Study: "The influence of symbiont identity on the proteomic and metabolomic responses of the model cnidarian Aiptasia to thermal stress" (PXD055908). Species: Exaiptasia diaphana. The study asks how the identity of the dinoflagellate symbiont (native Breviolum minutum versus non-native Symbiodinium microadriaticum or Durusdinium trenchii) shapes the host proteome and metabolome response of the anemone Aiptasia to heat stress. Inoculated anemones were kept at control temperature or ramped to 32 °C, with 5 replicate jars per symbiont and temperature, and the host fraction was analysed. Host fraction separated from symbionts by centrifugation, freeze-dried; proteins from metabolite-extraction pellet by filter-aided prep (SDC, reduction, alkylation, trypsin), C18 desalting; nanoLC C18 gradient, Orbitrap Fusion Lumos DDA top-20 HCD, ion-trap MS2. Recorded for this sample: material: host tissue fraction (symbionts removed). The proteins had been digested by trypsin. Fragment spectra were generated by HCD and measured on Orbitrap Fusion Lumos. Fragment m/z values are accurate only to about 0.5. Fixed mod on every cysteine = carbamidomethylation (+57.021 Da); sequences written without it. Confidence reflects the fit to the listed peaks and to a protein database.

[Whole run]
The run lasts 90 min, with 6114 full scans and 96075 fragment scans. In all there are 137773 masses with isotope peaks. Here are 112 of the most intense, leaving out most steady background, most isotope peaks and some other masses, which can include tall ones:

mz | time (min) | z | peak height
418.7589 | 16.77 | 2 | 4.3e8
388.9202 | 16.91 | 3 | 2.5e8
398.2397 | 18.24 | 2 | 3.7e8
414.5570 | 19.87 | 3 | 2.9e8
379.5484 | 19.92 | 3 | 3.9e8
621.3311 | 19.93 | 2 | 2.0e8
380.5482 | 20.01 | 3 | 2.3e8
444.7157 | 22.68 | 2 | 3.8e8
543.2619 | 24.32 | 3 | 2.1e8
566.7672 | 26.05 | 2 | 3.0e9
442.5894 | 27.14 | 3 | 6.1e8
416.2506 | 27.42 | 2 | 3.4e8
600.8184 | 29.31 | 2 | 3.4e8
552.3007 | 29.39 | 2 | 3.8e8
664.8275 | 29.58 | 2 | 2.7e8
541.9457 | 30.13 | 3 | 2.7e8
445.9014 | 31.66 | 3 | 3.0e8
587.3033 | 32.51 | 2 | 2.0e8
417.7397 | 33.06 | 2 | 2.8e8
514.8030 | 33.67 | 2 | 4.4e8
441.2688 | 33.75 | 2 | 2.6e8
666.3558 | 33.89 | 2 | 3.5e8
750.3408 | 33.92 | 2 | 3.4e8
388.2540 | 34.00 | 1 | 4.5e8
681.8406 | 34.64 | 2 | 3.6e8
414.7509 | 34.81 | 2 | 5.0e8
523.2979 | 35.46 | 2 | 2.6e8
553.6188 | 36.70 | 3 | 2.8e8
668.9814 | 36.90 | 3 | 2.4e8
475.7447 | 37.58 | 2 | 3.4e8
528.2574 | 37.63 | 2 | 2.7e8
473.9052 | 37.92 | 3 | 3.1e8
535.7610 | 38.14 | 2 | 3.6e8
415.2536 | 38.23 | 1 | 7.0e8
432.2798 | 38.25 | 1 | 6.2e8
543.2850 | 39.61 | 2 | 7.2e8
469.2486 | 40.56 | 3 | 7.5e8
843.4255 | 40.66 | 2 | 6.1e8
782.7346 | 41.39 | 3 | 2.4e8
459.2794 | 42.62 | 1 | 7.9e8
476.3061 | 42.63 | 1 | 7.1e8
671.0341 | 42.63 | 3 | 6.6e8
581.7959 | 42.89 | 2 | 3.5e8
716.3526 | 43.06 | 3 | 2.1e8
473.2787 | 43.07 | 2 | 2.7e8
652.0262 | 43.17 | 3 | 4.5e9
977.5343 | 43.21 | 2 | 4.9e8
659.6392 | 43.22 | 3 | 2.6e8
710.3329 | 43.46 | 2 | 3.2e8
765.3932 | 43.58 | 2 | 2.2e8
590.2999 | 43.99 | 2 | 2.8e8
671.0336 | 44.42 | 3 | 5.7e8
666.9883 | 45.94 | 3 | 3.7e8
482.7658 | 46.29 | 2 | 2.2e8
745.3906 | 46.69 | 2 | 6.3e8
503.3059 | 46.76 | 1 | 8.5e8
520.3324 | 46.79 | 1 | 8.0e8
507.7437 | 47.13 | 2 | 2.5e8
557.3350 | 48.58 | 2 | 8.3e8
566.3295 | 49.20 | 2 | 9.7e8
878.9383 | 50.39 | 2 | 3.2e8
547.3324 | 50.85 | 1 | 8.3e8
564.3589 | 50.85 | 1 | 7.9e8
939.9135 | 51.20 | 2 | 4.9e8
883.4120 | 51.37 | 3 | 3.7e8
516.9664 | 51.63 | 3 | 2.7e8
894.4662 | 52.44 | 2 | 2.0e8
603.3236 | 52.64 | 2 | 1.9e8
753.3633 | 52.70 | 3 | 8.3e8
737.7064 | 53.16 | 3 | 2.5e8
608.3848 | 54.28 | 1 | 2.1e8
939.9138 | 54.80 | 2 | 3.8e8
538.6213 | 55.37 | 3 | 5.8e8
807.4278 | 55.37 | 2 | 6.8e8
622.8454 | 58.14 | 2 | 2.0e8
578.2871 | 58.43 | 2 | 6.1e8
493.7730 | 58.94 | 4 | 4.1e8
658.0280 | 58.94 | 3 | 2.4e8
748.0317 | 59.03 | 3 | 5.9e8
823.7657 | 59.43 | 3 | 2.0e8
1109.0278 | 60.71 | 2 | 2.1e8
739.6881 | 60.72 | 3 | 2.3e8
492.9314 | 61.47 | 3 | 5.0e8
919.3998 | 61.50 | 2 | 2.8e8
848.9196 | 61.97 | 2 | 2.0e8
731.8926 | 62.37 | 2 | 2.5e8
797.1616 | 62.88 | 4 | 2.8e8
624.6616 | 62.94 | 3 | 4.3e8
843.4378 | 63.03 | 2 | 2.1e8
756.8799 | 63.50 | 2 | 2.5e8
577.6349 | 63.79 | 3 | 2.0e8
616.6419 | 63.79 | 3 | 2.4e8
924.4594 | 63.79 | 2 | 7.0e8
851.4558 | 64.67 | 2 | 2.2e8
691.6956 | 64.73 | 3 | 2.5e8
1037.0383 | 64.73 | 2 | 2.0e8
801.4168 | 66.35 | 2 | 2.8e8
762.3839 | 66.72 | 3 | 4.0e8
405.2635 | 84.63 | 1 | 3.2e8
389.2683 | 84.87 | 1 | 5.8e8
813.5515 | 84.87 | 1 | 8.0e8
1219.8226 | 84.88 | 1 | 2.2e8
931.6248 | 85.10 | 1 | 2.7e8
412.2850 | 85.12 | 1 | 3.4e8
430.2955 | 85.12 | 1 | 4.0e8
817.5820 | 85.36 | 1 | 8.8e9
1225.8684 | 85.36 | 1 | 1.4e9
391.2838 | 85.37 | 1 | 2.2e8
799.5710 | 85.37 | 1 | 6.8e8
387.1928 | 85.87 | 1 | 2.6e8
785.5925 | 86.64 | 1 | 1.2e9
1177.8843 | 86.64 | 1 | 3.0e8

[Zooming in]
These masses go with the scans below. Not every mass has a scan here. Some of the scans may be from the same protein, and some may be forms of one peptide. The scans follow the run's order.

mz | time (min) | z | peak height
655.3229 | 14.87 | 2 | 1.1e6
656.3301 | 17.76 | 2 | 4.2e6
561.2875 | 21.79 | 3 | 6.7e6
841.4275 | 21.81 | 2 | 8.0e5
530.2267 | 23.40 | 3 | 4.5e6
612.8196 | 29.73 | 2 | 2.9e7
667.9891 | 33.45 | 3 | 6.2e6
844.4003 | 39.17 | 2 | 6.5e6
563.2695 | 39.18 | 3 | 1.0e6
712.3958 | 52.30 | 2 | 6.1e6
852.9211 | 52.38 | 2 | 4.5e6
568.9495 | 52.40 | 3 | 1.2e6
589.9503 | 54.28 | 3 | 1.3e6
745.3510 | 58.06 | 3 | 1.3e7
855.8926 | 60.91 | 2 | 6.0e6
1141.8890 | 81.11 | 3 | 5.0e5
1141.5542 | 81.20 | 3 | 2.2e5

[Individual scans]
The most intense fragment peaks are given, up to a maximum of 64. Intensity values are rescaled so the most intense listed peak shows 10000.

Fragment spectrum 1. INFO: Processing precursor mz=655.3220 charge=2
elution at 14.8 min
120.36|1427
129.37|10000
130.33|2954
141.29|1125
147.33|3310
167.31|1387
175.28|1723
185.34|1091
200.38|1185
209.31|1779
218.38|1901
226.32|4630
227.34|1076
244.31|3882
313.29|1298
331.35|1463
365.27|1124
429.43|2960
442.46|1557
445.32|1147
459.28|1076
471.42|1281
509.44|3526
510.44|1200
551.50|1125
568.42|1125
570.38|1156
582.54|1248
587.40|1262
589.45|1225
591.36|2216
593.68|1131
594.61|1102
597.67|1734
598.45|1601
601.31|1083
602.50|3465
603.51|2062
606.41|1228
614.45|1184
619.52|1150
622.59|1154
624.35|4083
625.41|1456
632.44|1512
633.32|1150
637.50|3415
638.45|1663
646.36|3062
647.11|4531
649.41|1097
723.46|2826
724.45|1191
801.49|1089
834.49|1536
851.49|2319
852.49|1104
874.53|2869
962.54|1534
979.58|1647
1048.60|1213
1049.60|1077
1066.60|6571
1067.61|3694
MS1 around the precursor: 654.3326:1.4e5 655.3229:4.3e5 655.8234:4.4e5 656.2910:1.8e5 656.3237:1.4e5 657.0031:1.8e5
Marked peaks: 147.33 y1, 218.38 y2, 244.31 b2, 331.35 b3, 365.27 y3, 459.28 b4, 509.44 y5, 510.44 y5 13C, 570.38 b5-NH3, 587.40 b5, 606.41 y6-H2O, 624.35 y6, 625.41 y6 13C, 646.36 precursor-H2O++, 723.46 y7, 724.45 y7 13C, 801.49 b7, 834.49 y8-NH3, 851.49 y8, 852.49 y8 13C, 962.54 y9-NH3, 979.58 y9, 1048.60 y10-H2O, 1066.60 y10, 1067.61 y10 13C
Best candidate: DKSQQVDGSFAK (0.99)
Source protein: Peroxidase (A0A913WVB7)

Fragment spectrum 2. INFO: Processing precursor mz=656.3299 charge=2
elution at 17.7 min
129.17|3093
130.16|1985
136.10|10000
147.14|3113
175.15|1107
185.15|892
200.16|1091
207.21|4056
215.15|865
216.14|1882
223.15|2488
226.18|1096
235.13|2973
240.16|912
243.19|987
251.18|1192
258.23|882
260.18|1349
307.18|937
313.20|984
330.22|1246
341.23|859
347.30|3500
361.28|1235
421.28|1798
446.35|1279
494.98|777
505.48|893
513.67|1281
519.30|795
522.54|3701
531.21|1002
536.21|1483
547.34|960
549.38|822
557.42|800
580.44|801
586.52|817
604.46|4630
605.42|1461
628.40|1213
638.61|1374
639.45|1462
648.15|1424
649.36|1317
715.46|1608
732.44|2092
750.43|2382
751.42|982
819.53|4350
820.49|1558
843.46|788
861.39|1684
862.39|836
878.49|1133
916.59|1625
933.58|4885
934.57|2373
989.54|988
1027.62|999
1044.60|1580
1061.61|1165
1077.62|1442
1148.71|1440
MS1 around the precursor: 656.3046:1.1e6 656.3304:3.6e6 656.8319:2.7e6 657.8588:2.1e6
Marked peaks: 129.17 y1-H2O, 147.14 y1, 223.15 a2, 243.19 y2-NH3, 251.18 b2, 260.18 y2, 330.22 y3-NH3, 347.30 y3, 361.28 b3-H2O, 446.35 y4, 522.54 y10-H2O++, 547.34 y5, 580.44 b5, 604.46 y6, 605.42 y6 13C, 715.46 y7-NH3, 732.44 y7, 819.53 y8, 820.49 y8 13C, 933.58 y9, 934.57 y9 13C, 1044.60 y10-NH3, 1061.61 y10, 1148.71 y11
Best candidate: YSQNSQGTVSIK (0.99)
Source protein: Uncharacterized protein (A0A913Y2I3)

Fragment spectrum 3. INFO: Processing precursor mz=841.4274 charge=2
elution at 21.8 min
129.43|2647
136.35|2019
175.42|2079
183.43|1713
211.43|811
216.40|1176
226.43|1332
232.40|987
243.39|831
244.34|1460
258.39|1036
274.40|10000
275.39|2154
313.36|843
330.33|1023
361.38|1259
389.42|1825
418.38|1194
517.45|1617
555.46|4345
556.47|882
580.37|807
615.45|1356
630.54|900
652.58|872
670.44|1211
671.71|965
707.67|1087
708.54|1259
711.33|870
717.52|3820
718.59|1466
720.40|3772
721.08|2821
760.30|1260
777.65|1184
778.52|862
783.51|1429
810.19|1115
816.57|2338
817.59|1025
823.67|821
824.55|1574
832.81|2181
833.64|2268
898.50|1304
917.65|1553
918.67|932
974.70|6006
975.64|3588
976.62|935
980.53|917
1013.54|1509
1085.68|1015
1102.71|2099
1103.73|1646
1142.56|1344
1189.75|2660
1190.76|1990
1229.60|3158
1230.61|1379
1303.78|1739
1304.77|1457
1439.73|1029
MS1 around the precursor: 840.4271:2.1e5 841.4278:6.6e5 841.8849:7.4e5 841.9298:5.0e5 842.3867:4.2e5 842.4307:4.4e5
Compared with scan 2, this peptide measures about 370.20 Da heavier. Shared peaks include that scan's b5. Moved by the same mass: scan 2's y1 to 517.45 (y4 here), y2 to 630.54 (y5 here), y3 to 717.52 (y6 here), y4 to 816.57 (y7 here), y5 to 917.65 (y8 here).
Marked peaks: 274.40 y2, 389.42 y3, 517.45 y4, 580.37 b5, 630.54 y5, 652.58 y12++, 708.54 b6, 717.52 y6, 718.59 y6 13C, 816.57 y7, 817.59 y7 13C, 832.81 precursor-H2O++, 917.65 y8, 918.67 y8 13C, 974.70 y9, 975.64 y9 13C, 1085.68 y10-NH3, 1102.71 y10, 1103.73 y10 13C, 1189.75 y11, 1190.76 y11 13C, 1303.78 y12, 1304.77 y12 13C
Best candidate: YSQNSQGTVSIKDVR (0.99)
Source protein: Uncharacterized protein (A0A913Y2I3)

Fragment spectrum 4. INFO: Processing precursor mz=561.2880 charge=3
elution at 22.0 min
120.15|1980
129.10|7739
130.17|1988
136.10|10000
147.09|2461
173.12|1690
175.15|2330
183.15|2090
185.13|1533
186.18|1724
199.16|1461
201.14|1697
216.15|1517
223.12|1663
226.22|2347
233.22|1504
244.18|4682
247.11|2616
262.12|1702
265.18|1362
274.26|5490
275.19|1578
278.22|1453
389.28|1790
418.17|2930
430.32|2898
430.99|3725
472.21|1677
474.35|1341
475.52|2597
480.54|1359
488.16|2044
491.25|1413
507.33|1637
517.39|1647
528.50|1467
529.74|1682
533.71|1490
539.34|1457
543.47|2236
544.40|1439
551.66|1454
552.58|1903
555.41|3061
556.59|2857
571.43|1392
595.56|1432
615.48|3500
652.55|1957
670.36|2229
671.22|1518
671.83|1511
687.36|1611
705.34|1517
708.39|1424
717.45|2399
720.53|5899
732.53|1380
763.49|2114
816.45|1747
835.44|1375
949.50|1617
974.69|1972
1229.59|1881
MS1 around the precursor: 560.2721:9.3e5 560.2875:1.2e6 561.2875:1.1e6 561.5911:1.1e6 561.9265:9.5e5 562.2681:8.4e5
The same neutral mass as scan 3, in a different charge state and at about the same time. Recurring here: scan 3's b6, y2, y3, y4, y6, y7, y9 and y12++.
Marked peaks: 136.10 immonium Y, 175.15 y1, 223.12 a2, 233.22 b2-H2O, 274.26 y2, 389.28 y3, 474.35 b9-H2O++, 488.16 y9++, 517.39 y4, 555.41 precursor-H2O+++, 595.56 y11++, 652.55 y12++, 705.34 b13++, 708.39 b6, 717.45 y6, 816.45 y7, 974.69 y9
Best candidate: YSQNSQGTVSIKDVR (0.99)
Source protein: Uncharacterized protein (A0A913Y2I3)

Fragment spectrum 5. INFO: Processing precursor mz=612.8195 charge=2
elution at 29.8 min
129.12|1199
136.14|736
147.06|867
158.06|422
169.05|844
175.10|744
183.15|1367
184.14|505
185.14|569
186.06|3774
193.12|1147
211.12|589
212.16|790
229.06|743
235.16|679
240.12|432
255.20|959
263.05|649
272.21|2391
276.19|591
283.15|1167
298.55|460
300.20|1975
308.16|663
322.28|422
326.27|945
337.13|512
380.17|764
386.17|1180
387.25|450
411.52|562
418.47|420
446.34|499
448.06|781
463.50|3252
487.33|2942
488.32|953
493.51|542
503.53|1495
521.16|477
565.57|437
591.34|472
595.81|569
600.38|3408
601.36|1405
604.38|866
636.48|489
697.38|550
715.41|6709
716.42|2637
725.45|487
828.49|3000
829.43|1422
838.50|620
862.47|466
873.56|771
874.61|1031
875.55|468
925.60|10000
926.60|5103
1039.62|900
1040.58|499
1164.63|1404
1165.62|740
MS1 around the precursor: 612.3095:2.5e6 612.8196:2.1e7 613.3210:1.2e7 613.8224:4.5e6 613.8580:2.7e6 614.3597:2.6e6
Marked peaks: 169.05 b2-NH3, 175.10 y1, 186.06 b2, 255.20 y2-NH3, 272.21 y2 or a3, 283.15 b3-NH3, 300.20 b3, 380.17 b4-NH3, 386.17 y3, 463.50 y8++, 487.33 y4, 488.32 y4 13C, 600.38 y5, 601.36 y5 13C, 697.38 y6-H2O, 715.41 y6, 716.42 y6 13C, 828.49 y7, 829.43 y7 13C, 925.60 y8, 926.60 y8 13C, 1039.62 y9, 1040.58 y9 13C
Best candidate: ANNPIDITNPR (0.99)
Source protein: Uncharacterized protein (A0A913Y2I3)

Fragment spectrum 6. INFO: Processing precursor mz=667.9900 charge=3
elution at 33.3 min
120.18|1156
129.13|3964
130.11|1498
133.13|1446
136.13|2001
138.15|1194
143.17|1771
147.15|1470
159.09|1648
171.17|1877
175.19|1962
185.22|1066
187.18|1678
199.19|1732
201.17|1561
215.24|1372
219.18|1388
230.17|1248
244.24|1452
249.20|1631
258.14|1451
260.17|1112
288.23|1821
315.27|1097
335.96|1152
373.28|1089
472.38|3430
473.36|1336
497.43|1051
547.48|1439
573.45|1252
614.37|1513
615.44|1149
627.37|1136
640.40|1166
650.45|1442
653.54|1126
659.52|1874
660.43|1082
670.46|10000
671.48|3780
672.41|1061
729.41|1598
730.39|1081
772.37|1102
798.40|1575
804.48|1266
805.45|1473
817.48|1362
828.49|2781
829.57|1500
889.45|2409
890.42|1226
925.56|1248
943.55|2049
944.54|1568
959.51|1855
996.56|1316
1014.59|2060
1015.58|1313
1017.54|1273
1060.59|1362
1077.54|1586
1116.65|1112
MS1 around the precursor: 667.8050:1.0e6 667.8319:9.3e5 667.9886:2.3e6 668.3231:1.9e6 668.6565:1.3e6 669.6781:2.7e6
Marked peaks: 159.09 a2, 175.19 y1, 187.18 b2, 315.27 b3, 335.96 y6++, 472.38 y4, 473.36 y4 13C, 573.45 y5, 614.37 b6, 670.46 y6, 671.48 y6 13C, 729.41 b7, 805.45 b16-H2O++, 828.49 y8, 829.57 y8 13C, 889.45 b8, 890.42 b8 13C, 943.55 y9, 944.54 y9 13C, 1014.59 y10, 1015.58 y10 13C
Best candidate: GEKADLDCVADGTPTPTVR (0.99)
Source protein: Uncharacterized protein (A0A913Y2I3)

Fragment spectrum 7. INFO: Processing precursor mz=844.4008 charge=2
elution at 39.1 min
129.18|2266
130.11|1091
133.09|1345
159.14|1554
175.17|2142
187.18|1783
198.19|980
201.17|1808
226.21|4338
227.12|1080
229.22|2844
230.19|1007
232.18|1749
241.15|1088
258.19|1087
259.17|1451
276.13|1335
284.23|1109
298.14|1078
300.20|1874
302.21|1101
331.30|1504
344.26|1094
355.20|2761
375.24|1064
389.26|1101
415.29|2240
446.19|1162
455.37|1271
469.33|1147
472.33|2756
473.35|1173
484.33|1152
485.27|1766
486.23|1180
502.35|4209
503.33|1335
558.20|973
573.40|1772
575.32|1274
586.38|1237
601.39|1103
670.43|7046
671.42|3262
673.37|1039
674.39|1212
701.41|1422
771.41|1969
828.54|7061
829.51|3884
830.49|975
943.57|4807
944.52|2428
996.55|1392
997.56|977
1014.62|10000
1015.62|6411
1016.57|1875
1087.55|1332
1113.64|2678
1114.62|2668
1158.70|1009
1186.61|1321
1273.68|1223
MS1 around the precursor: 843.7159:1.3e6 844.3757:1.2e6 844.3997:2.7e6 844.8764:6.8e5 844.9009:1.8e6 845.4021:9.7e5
Compared with scan 6, the neutral mass is about 314.16 Da lighter. Recurring here: scan 6's y1, y4, y5, y6, y8, y9 and y10. Moved by the same mass: that scan's b6 to 300.20 (b3 here), b7 to 415.29 (b4 here), b8 to 575.32 (b5 here).
Marked peaks: 159.14 a2, 175.17 y1, 187.18 b2, 300.20 b3, 375.24 y3, 415.29 b4, 472.33 y4, 473.35 y4 13C, 573.40 y5, 575.32 b5, 670.43 y6, 671.42 y6 13C, 674.39 b6, 771.41 y7, 828.54 y8, 829.51 y8 13C, 943.57 y9, 944.52 y9 13C, 996.55 y10-H2O, 1014.62 y10, 1015.62 y10 13C, 1087.55 a11, 1113.64 y11, 1273.68 y12
Best candidate: ADLDCVADGTPTPTVR (0.99)
Source protein: Uncharacterized protein (A0A913Y2I3)

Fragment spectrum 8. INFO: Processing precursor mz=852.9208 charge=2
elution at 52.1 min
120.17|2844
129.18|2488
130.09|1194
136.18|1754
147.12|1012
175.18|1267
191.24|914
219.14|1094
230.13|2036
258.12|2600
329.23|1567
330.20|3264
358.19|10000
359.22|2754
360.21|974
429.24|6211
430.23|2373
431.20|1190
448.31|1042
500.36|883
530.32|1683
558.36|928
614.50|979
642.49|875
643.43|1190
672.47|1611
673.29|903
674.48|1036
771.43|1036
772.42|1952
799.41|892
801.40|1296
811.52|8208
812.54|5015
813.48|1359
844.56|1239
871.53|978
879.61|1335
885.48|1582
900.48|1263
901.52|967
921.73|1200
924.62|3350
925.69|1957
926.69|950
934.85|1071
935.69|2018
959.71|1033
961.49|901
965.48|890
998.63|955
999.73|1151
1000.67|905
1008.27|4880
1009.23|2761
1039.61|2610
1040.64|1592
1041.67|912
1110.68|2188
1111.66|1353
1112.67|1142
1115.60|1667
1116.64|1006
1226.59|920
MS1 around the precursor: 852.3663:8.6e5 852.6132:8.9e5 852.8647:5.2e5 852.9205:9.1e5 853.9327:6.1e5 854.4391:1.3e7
Marked peaks: 175.18 y1, 191.24 a2, 219.14 b2, 448.31 b4, 530.32 y4, 643.43 y5, 811.52 y7, 812.54 y7 13C, 924.62 y8, 925.69 y8 13C, 1039.61 y9, 1040.64 y9 13C, 1110.68 y10, 1111.66 y10 13C
Best candidate: FANDM[Oxidation]ADLPALNIQR (0.99)
Source protein: Peroxidase (A0A913WVB7)

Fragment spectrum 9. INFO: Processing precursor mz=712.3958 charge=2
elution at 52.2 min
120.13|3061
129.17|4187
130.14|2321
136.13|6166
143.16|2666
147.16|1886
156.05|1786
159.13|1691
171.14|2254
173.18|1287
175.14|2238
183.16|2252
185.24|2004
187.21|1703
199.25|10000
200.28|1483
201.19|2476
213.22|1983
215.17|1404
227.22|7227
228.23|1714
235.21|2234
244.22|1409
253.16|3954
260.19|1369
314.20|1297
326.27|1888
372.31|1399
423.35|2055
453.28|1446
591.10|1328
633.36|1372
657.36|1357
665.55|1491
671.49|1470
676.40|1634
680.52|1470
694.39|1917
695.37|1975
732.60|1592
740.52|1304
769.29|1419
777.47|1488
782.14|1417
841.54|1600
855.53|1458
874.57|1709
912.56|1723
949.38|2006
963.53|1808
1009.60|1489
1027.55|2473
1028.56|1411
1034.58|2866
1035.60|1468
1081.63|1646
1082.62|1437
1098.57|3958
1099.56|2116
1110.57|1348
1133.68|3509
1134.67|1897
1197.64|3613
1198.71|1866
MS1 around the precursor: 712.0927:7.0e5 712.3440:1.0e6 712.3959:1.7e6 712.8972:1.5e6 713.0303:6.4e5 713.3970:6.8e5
Marked peaks: 129.17 y1-H2O, 136.13 immonium Y, 147.16 y1, 199.25 a2, 227.22 b2, 260.19 y2, 326.27 b3, 423.35 y3, 740.52 y6, 841.54 y7, 912.56 y8, 1027.55 y9, 1028.56 y9 13C, 1098.57 y10, 1099.56 y10 13C, 1197.64 y11, 1198.71 y11 13C
Best candidate: IIVADATM[Oxidation]GLYIK (0.99)
Source protein: Uncharacterized protein (A0A913Y2I3)

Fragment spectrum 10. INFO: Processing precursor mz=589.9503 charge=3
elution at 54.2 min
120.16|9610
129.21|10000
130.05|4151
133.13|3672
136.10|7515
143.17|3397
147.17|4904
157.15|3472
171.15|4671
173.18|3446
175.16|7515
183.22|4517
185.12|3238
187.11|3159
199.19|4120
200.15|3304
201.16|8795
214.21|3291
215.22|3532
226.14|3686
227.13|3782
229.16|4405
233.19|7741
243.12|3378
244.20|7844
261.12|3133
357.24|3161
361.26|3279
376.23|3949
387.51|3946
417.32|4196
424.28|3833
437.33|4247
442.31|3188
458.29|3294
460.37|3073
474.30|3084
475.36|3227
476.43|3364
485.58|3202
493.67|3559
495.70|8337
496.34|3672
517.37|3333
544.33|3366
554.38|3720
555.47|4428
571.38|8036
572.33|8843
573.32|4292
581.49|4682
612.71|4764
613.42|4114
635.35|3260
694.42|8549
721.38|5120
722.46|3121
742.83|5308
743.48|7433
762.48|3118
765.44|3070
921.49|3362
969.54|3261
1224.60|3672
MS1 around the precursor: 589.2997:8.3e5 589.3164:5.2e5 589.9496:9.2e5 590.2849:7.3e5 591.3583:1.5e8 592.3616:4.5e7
Marked peaks: 136.10 immonium Y, 143.17 a2, 157.15 y1-H2O, 171.15 b2, 175.16 y1, 424.28 b8++, 544.33 b5, 555.47 y9++, 612.71 y10++, 694.42 y11++, 721.38 y5, 722.46 y5 13C, 742.83 y12++, 921.49 y7, 1224.60 y10
Best candidate: LGLPYDTSSIMHYDR (0.99)
Source protein: Metalloendopeptidase (A0A913XDV4)

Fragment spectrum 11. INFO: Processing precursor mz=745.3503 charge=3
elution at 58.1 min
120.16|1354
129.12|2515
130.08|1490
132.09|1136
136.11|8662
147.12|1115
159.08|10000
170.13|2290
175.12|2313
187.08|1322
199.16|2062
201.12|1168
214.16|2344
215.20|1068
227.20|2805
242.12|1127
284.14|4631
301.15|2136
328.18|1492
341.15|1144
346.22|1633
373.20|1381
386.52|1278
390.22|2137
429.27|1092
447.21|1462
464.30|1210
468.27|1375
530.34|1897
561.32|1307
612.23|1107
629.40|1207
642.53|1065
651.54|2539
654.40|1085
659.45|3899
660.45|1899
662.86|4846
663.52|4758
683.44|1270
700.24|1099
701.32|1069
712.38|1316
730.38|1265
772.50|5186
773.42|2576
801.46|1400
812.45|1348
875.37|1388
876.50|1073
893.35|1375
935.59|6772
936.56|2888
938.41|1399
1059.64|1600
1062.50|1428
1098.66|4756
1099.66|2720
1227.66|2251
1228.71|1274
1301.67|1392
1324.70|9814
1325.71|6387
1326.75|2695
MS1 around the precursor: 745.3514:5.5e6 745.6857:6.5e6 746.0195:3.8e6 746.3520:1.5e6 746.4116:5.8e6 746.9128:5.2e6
Marked peaks: 136.11 immonium Y, 159.08 immonium W, 175.12 y1, 284.14 b2-NH3, 301.15 b2, 468.27 y7++, 530.34 y4, 659.45 y5, 660.45 y5 13C, 662.86 y10++, 683.44 y16+++, 730.38 b6-NH3, 772.50 y6, 773.42 y6 13C, 893.35 b7-NH3, 935.59 y7, 936.56 y7 13C, 1098.66 y8, 1099.66 y8 13C, 1227.66 y9, 1228.71 y9 13C, 1324.70 y10, 1325.71 y10 13C
Best candidate: WNTEDTYPEYYIENLKR (0.99)
Source protein: Uncharacterized protein (A0A913Y2I3)

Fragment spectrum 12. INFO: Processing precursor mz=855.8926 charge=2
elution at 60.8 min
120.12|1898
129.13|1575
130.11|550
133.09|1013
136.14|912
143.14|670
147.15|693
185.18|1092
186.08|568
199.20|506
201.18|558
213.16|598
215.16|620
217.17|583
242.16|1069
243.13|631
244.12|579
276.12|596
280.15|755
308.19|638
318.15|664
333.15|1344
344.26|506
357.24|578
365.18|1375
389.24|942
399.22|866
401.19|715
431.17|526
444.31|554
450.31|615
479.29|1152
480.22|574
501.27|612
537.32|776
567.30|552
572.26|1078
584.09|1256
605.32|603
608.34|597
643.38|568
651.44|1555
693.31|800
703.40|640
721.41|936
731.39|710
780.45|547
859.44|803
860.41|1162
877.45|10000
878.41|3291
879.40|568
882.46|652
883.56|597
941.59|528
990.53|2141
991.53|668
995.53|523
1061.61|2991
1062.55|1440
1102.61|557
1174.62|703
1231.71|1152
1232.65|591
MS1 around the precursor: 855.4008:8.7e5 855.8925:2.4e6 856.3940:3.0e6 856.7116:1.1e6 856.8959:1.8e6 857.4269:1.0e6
Marked peaks: 120.12 immonium F, 129.13 y1-H2O, 147.15 y1, 333.15 b3, 365.18 y3, 479.29 y4, 480.22 b4, 537.32 b5, 651.44 y6, 693.31 a7, 703.40 b7-H2O, 721.41 b7, 780.45 y7, 859.44 y8-H2O, 860.41 y8-NH3, 877.45 y8, 878.41 y8 13C, 990.53 y9, 991.53 y9 13C, 1061.61 y10, 1062.55 y10 13C, 1174.62 y11, 1231.71 y12
Best candidate: GDCFGIAIPEGDNAFK (0.99)
Source protein: Peroxidase (A0A913WVB7)

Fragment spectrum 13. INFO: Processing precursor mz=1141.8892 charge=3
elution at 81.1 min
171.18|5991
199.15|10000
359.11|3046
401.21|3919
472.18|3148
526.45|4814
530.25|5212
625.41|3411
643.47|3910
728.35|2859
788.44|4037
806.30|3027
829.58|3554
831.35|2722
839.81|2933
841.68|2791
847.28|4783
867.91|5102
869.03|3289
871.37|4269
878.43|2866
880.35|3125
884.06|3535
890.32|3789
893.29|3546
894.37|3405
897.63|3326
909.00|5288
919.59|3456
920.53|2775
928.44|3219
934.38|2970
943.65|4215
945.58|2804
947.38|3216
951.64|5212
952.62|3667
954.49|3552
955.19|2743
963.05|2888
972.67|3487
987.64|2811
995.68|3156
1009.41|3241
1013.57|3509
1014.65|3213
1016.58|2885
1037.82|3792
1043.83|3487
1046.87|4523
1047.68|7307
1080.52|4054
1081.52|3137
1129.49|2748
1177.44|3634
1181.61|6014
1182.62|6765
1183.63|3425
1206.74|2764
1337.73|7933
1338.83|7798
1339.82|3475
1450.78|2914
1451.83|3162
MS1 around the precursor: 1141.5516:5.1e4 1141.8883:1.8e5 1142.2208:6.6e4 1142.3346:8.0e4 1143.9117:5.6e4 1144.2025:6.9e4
Marked peaks: 171.18 a2, 199.15 b2, 526.45 y4, 625.41 y5, 788.44 y6, 951.64 y7, 952.62 y7 13C, 1013.57 b9, 1043.83 b19++, 1046.87 y18++, 1080.52 y8, 1081.52 y8 13C, 1177.44 y20++, 1181.61 y9, 1337.73 y11, 1338.83 y11 13C, 1450.78 y12, 1451.83 y12 13C
Best candidate: VVINEDLDDGPYPTSDEIIGVTEYYVHELK via the M+1 peak (0.90)
Source protein: Uncharacterized protein (A0A913Y2I3)

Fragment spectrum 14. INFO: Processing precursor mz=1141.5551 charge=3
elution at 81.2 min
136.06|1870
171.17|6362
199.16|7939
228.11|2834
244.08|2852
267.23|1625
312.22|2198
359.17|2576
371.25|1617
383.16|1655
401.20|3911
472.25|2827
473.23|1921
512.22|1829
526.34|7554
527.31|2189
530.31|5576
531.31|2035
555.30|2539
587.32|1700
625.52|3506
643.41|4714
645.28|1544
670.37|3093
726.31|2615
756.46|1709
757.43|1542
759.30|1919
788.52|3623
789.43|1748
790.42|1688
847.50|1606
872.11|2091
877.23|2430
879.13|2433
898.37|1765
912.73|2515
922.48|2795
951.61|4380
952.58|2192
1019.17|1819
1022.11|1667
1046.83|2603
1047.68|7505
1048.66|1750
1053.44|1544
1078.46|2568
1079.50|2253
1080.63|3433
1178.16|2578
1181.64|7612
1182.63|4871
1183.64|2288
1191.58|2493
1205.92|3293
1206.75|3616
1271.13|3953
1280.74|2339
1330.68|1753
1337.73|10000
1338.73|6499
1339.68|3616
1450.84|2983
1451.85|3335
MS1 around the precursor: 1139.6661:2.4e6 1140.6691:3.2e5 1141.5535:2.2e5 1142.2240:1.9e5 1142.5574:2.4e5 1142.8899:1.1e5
Marked peaks: 136.06 immonium Y, 171.17 a2, 199.16 b2, 312.22 b3, 371.25 y3-H2O, 526.34 y4, 527.31 y4 13C, 555.30 b5, 625.52 y5, 670.37 b6, 788.52 y6, 789.43 y6 13C, 951.61 y7, 952.58 y7 13C, 1053.44 b10-NH3, 1080.63 y8, 1181.64 y9, 1182.63 y9 13C, 1205.92 y21++, 1280.74 y10, 1330.68 b12, 1337.73 y11, 1338.73 y11 13C, 1450.84 y12, 1451.85 y12 13C
Best candidate: VVINEDLDDGPYPTSDEIIGVTEYYVHELK (0.99)
Source protein: Uncharacterized protein (A0A913Y2I3)

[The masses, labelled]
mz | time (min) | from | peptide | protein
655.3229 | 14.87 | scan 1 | DKSQQVDGSFAK | Peroxidase (A0A913WVB7)
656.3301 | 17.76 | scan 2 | YSQNSQGTVSIK | Uncharacterized protein (A0A913Y2I3)
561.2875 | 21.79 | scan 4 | YSQNSQGTVSIKDVR | Uncharacterized protein (A0A913Y2I3)
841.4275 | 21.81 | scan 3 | YSQNSQGTVSIKDVR | Uncharacterized protein (A0A913Y2I3)
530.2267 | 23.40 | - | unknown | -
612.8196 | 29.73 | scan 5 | ANNPIDITNPR | Uncharacterized protein (A0A913Y2I3)
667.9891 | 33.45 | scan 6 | GEKADLDCVADGTPTPTVR | Uncharacterized protein (A0A913Y2I3)
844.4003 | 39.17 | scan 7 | ADLDCVADGTPTPTVR | Uncharacterized protein (A0A913Y2I3)
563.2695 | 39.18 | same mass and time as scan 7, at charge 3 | ADLDCVADGTPTPTVR | Uncharacterized protein (A0A913Y2I3)
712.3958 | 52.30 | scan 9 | IIVADATM[Oxidation]GLYIK | Uncharacterized protein (A0A913Y2I3)
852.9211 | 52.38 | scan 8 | FANDM[Oxidation]ADLPALNIQR | Peroxidase (A0A913WVB7)
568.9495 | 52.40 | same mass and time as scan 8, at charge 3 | FANDM[Oxidation]ADLPALNIQR | Peroxidase (A0A913WVB7)
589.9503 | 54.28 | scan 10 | LGLPYDTSSIMHYDR | Metalloendopeptidase (A0A913XDV4)
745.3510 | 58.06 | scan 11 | WNTEDTYPEYYIENLKR | Uncharacterized protein (A0A913Y2I3)
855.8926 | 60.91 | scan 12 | GDCFGIAIPEGDNAFK | Peroxidase (A0A913WVB7)
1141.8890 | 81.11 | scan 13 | VVINEDLDDGPYPTSDEIIGVTEYYVHELK via the M+1 peak | Uncharacterized protein (A0A913Y2I3)
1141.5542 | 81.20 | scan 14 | VVINEDLDDGPYPTSDEIIGVTEYYVHELK | Uncharacterized protein (A0A913Y2I3)

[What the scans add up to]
- Scans 1, 8 and 12: 3 peptides of Peroxidase (A0A913WVB7). These scans cover residues 31-46, 301-312 and 321-335 of its 484 residues.
- Scans 2, 3, 4, 5, 6, 7, 9, 11, 13 and 14: 8 peptides of Uncharacterized protein (A0A913Y2I3). These scans cover residues 158-172, 241-251, 312-330, 378-390, 524-540 and 610-639 of its 700 residues.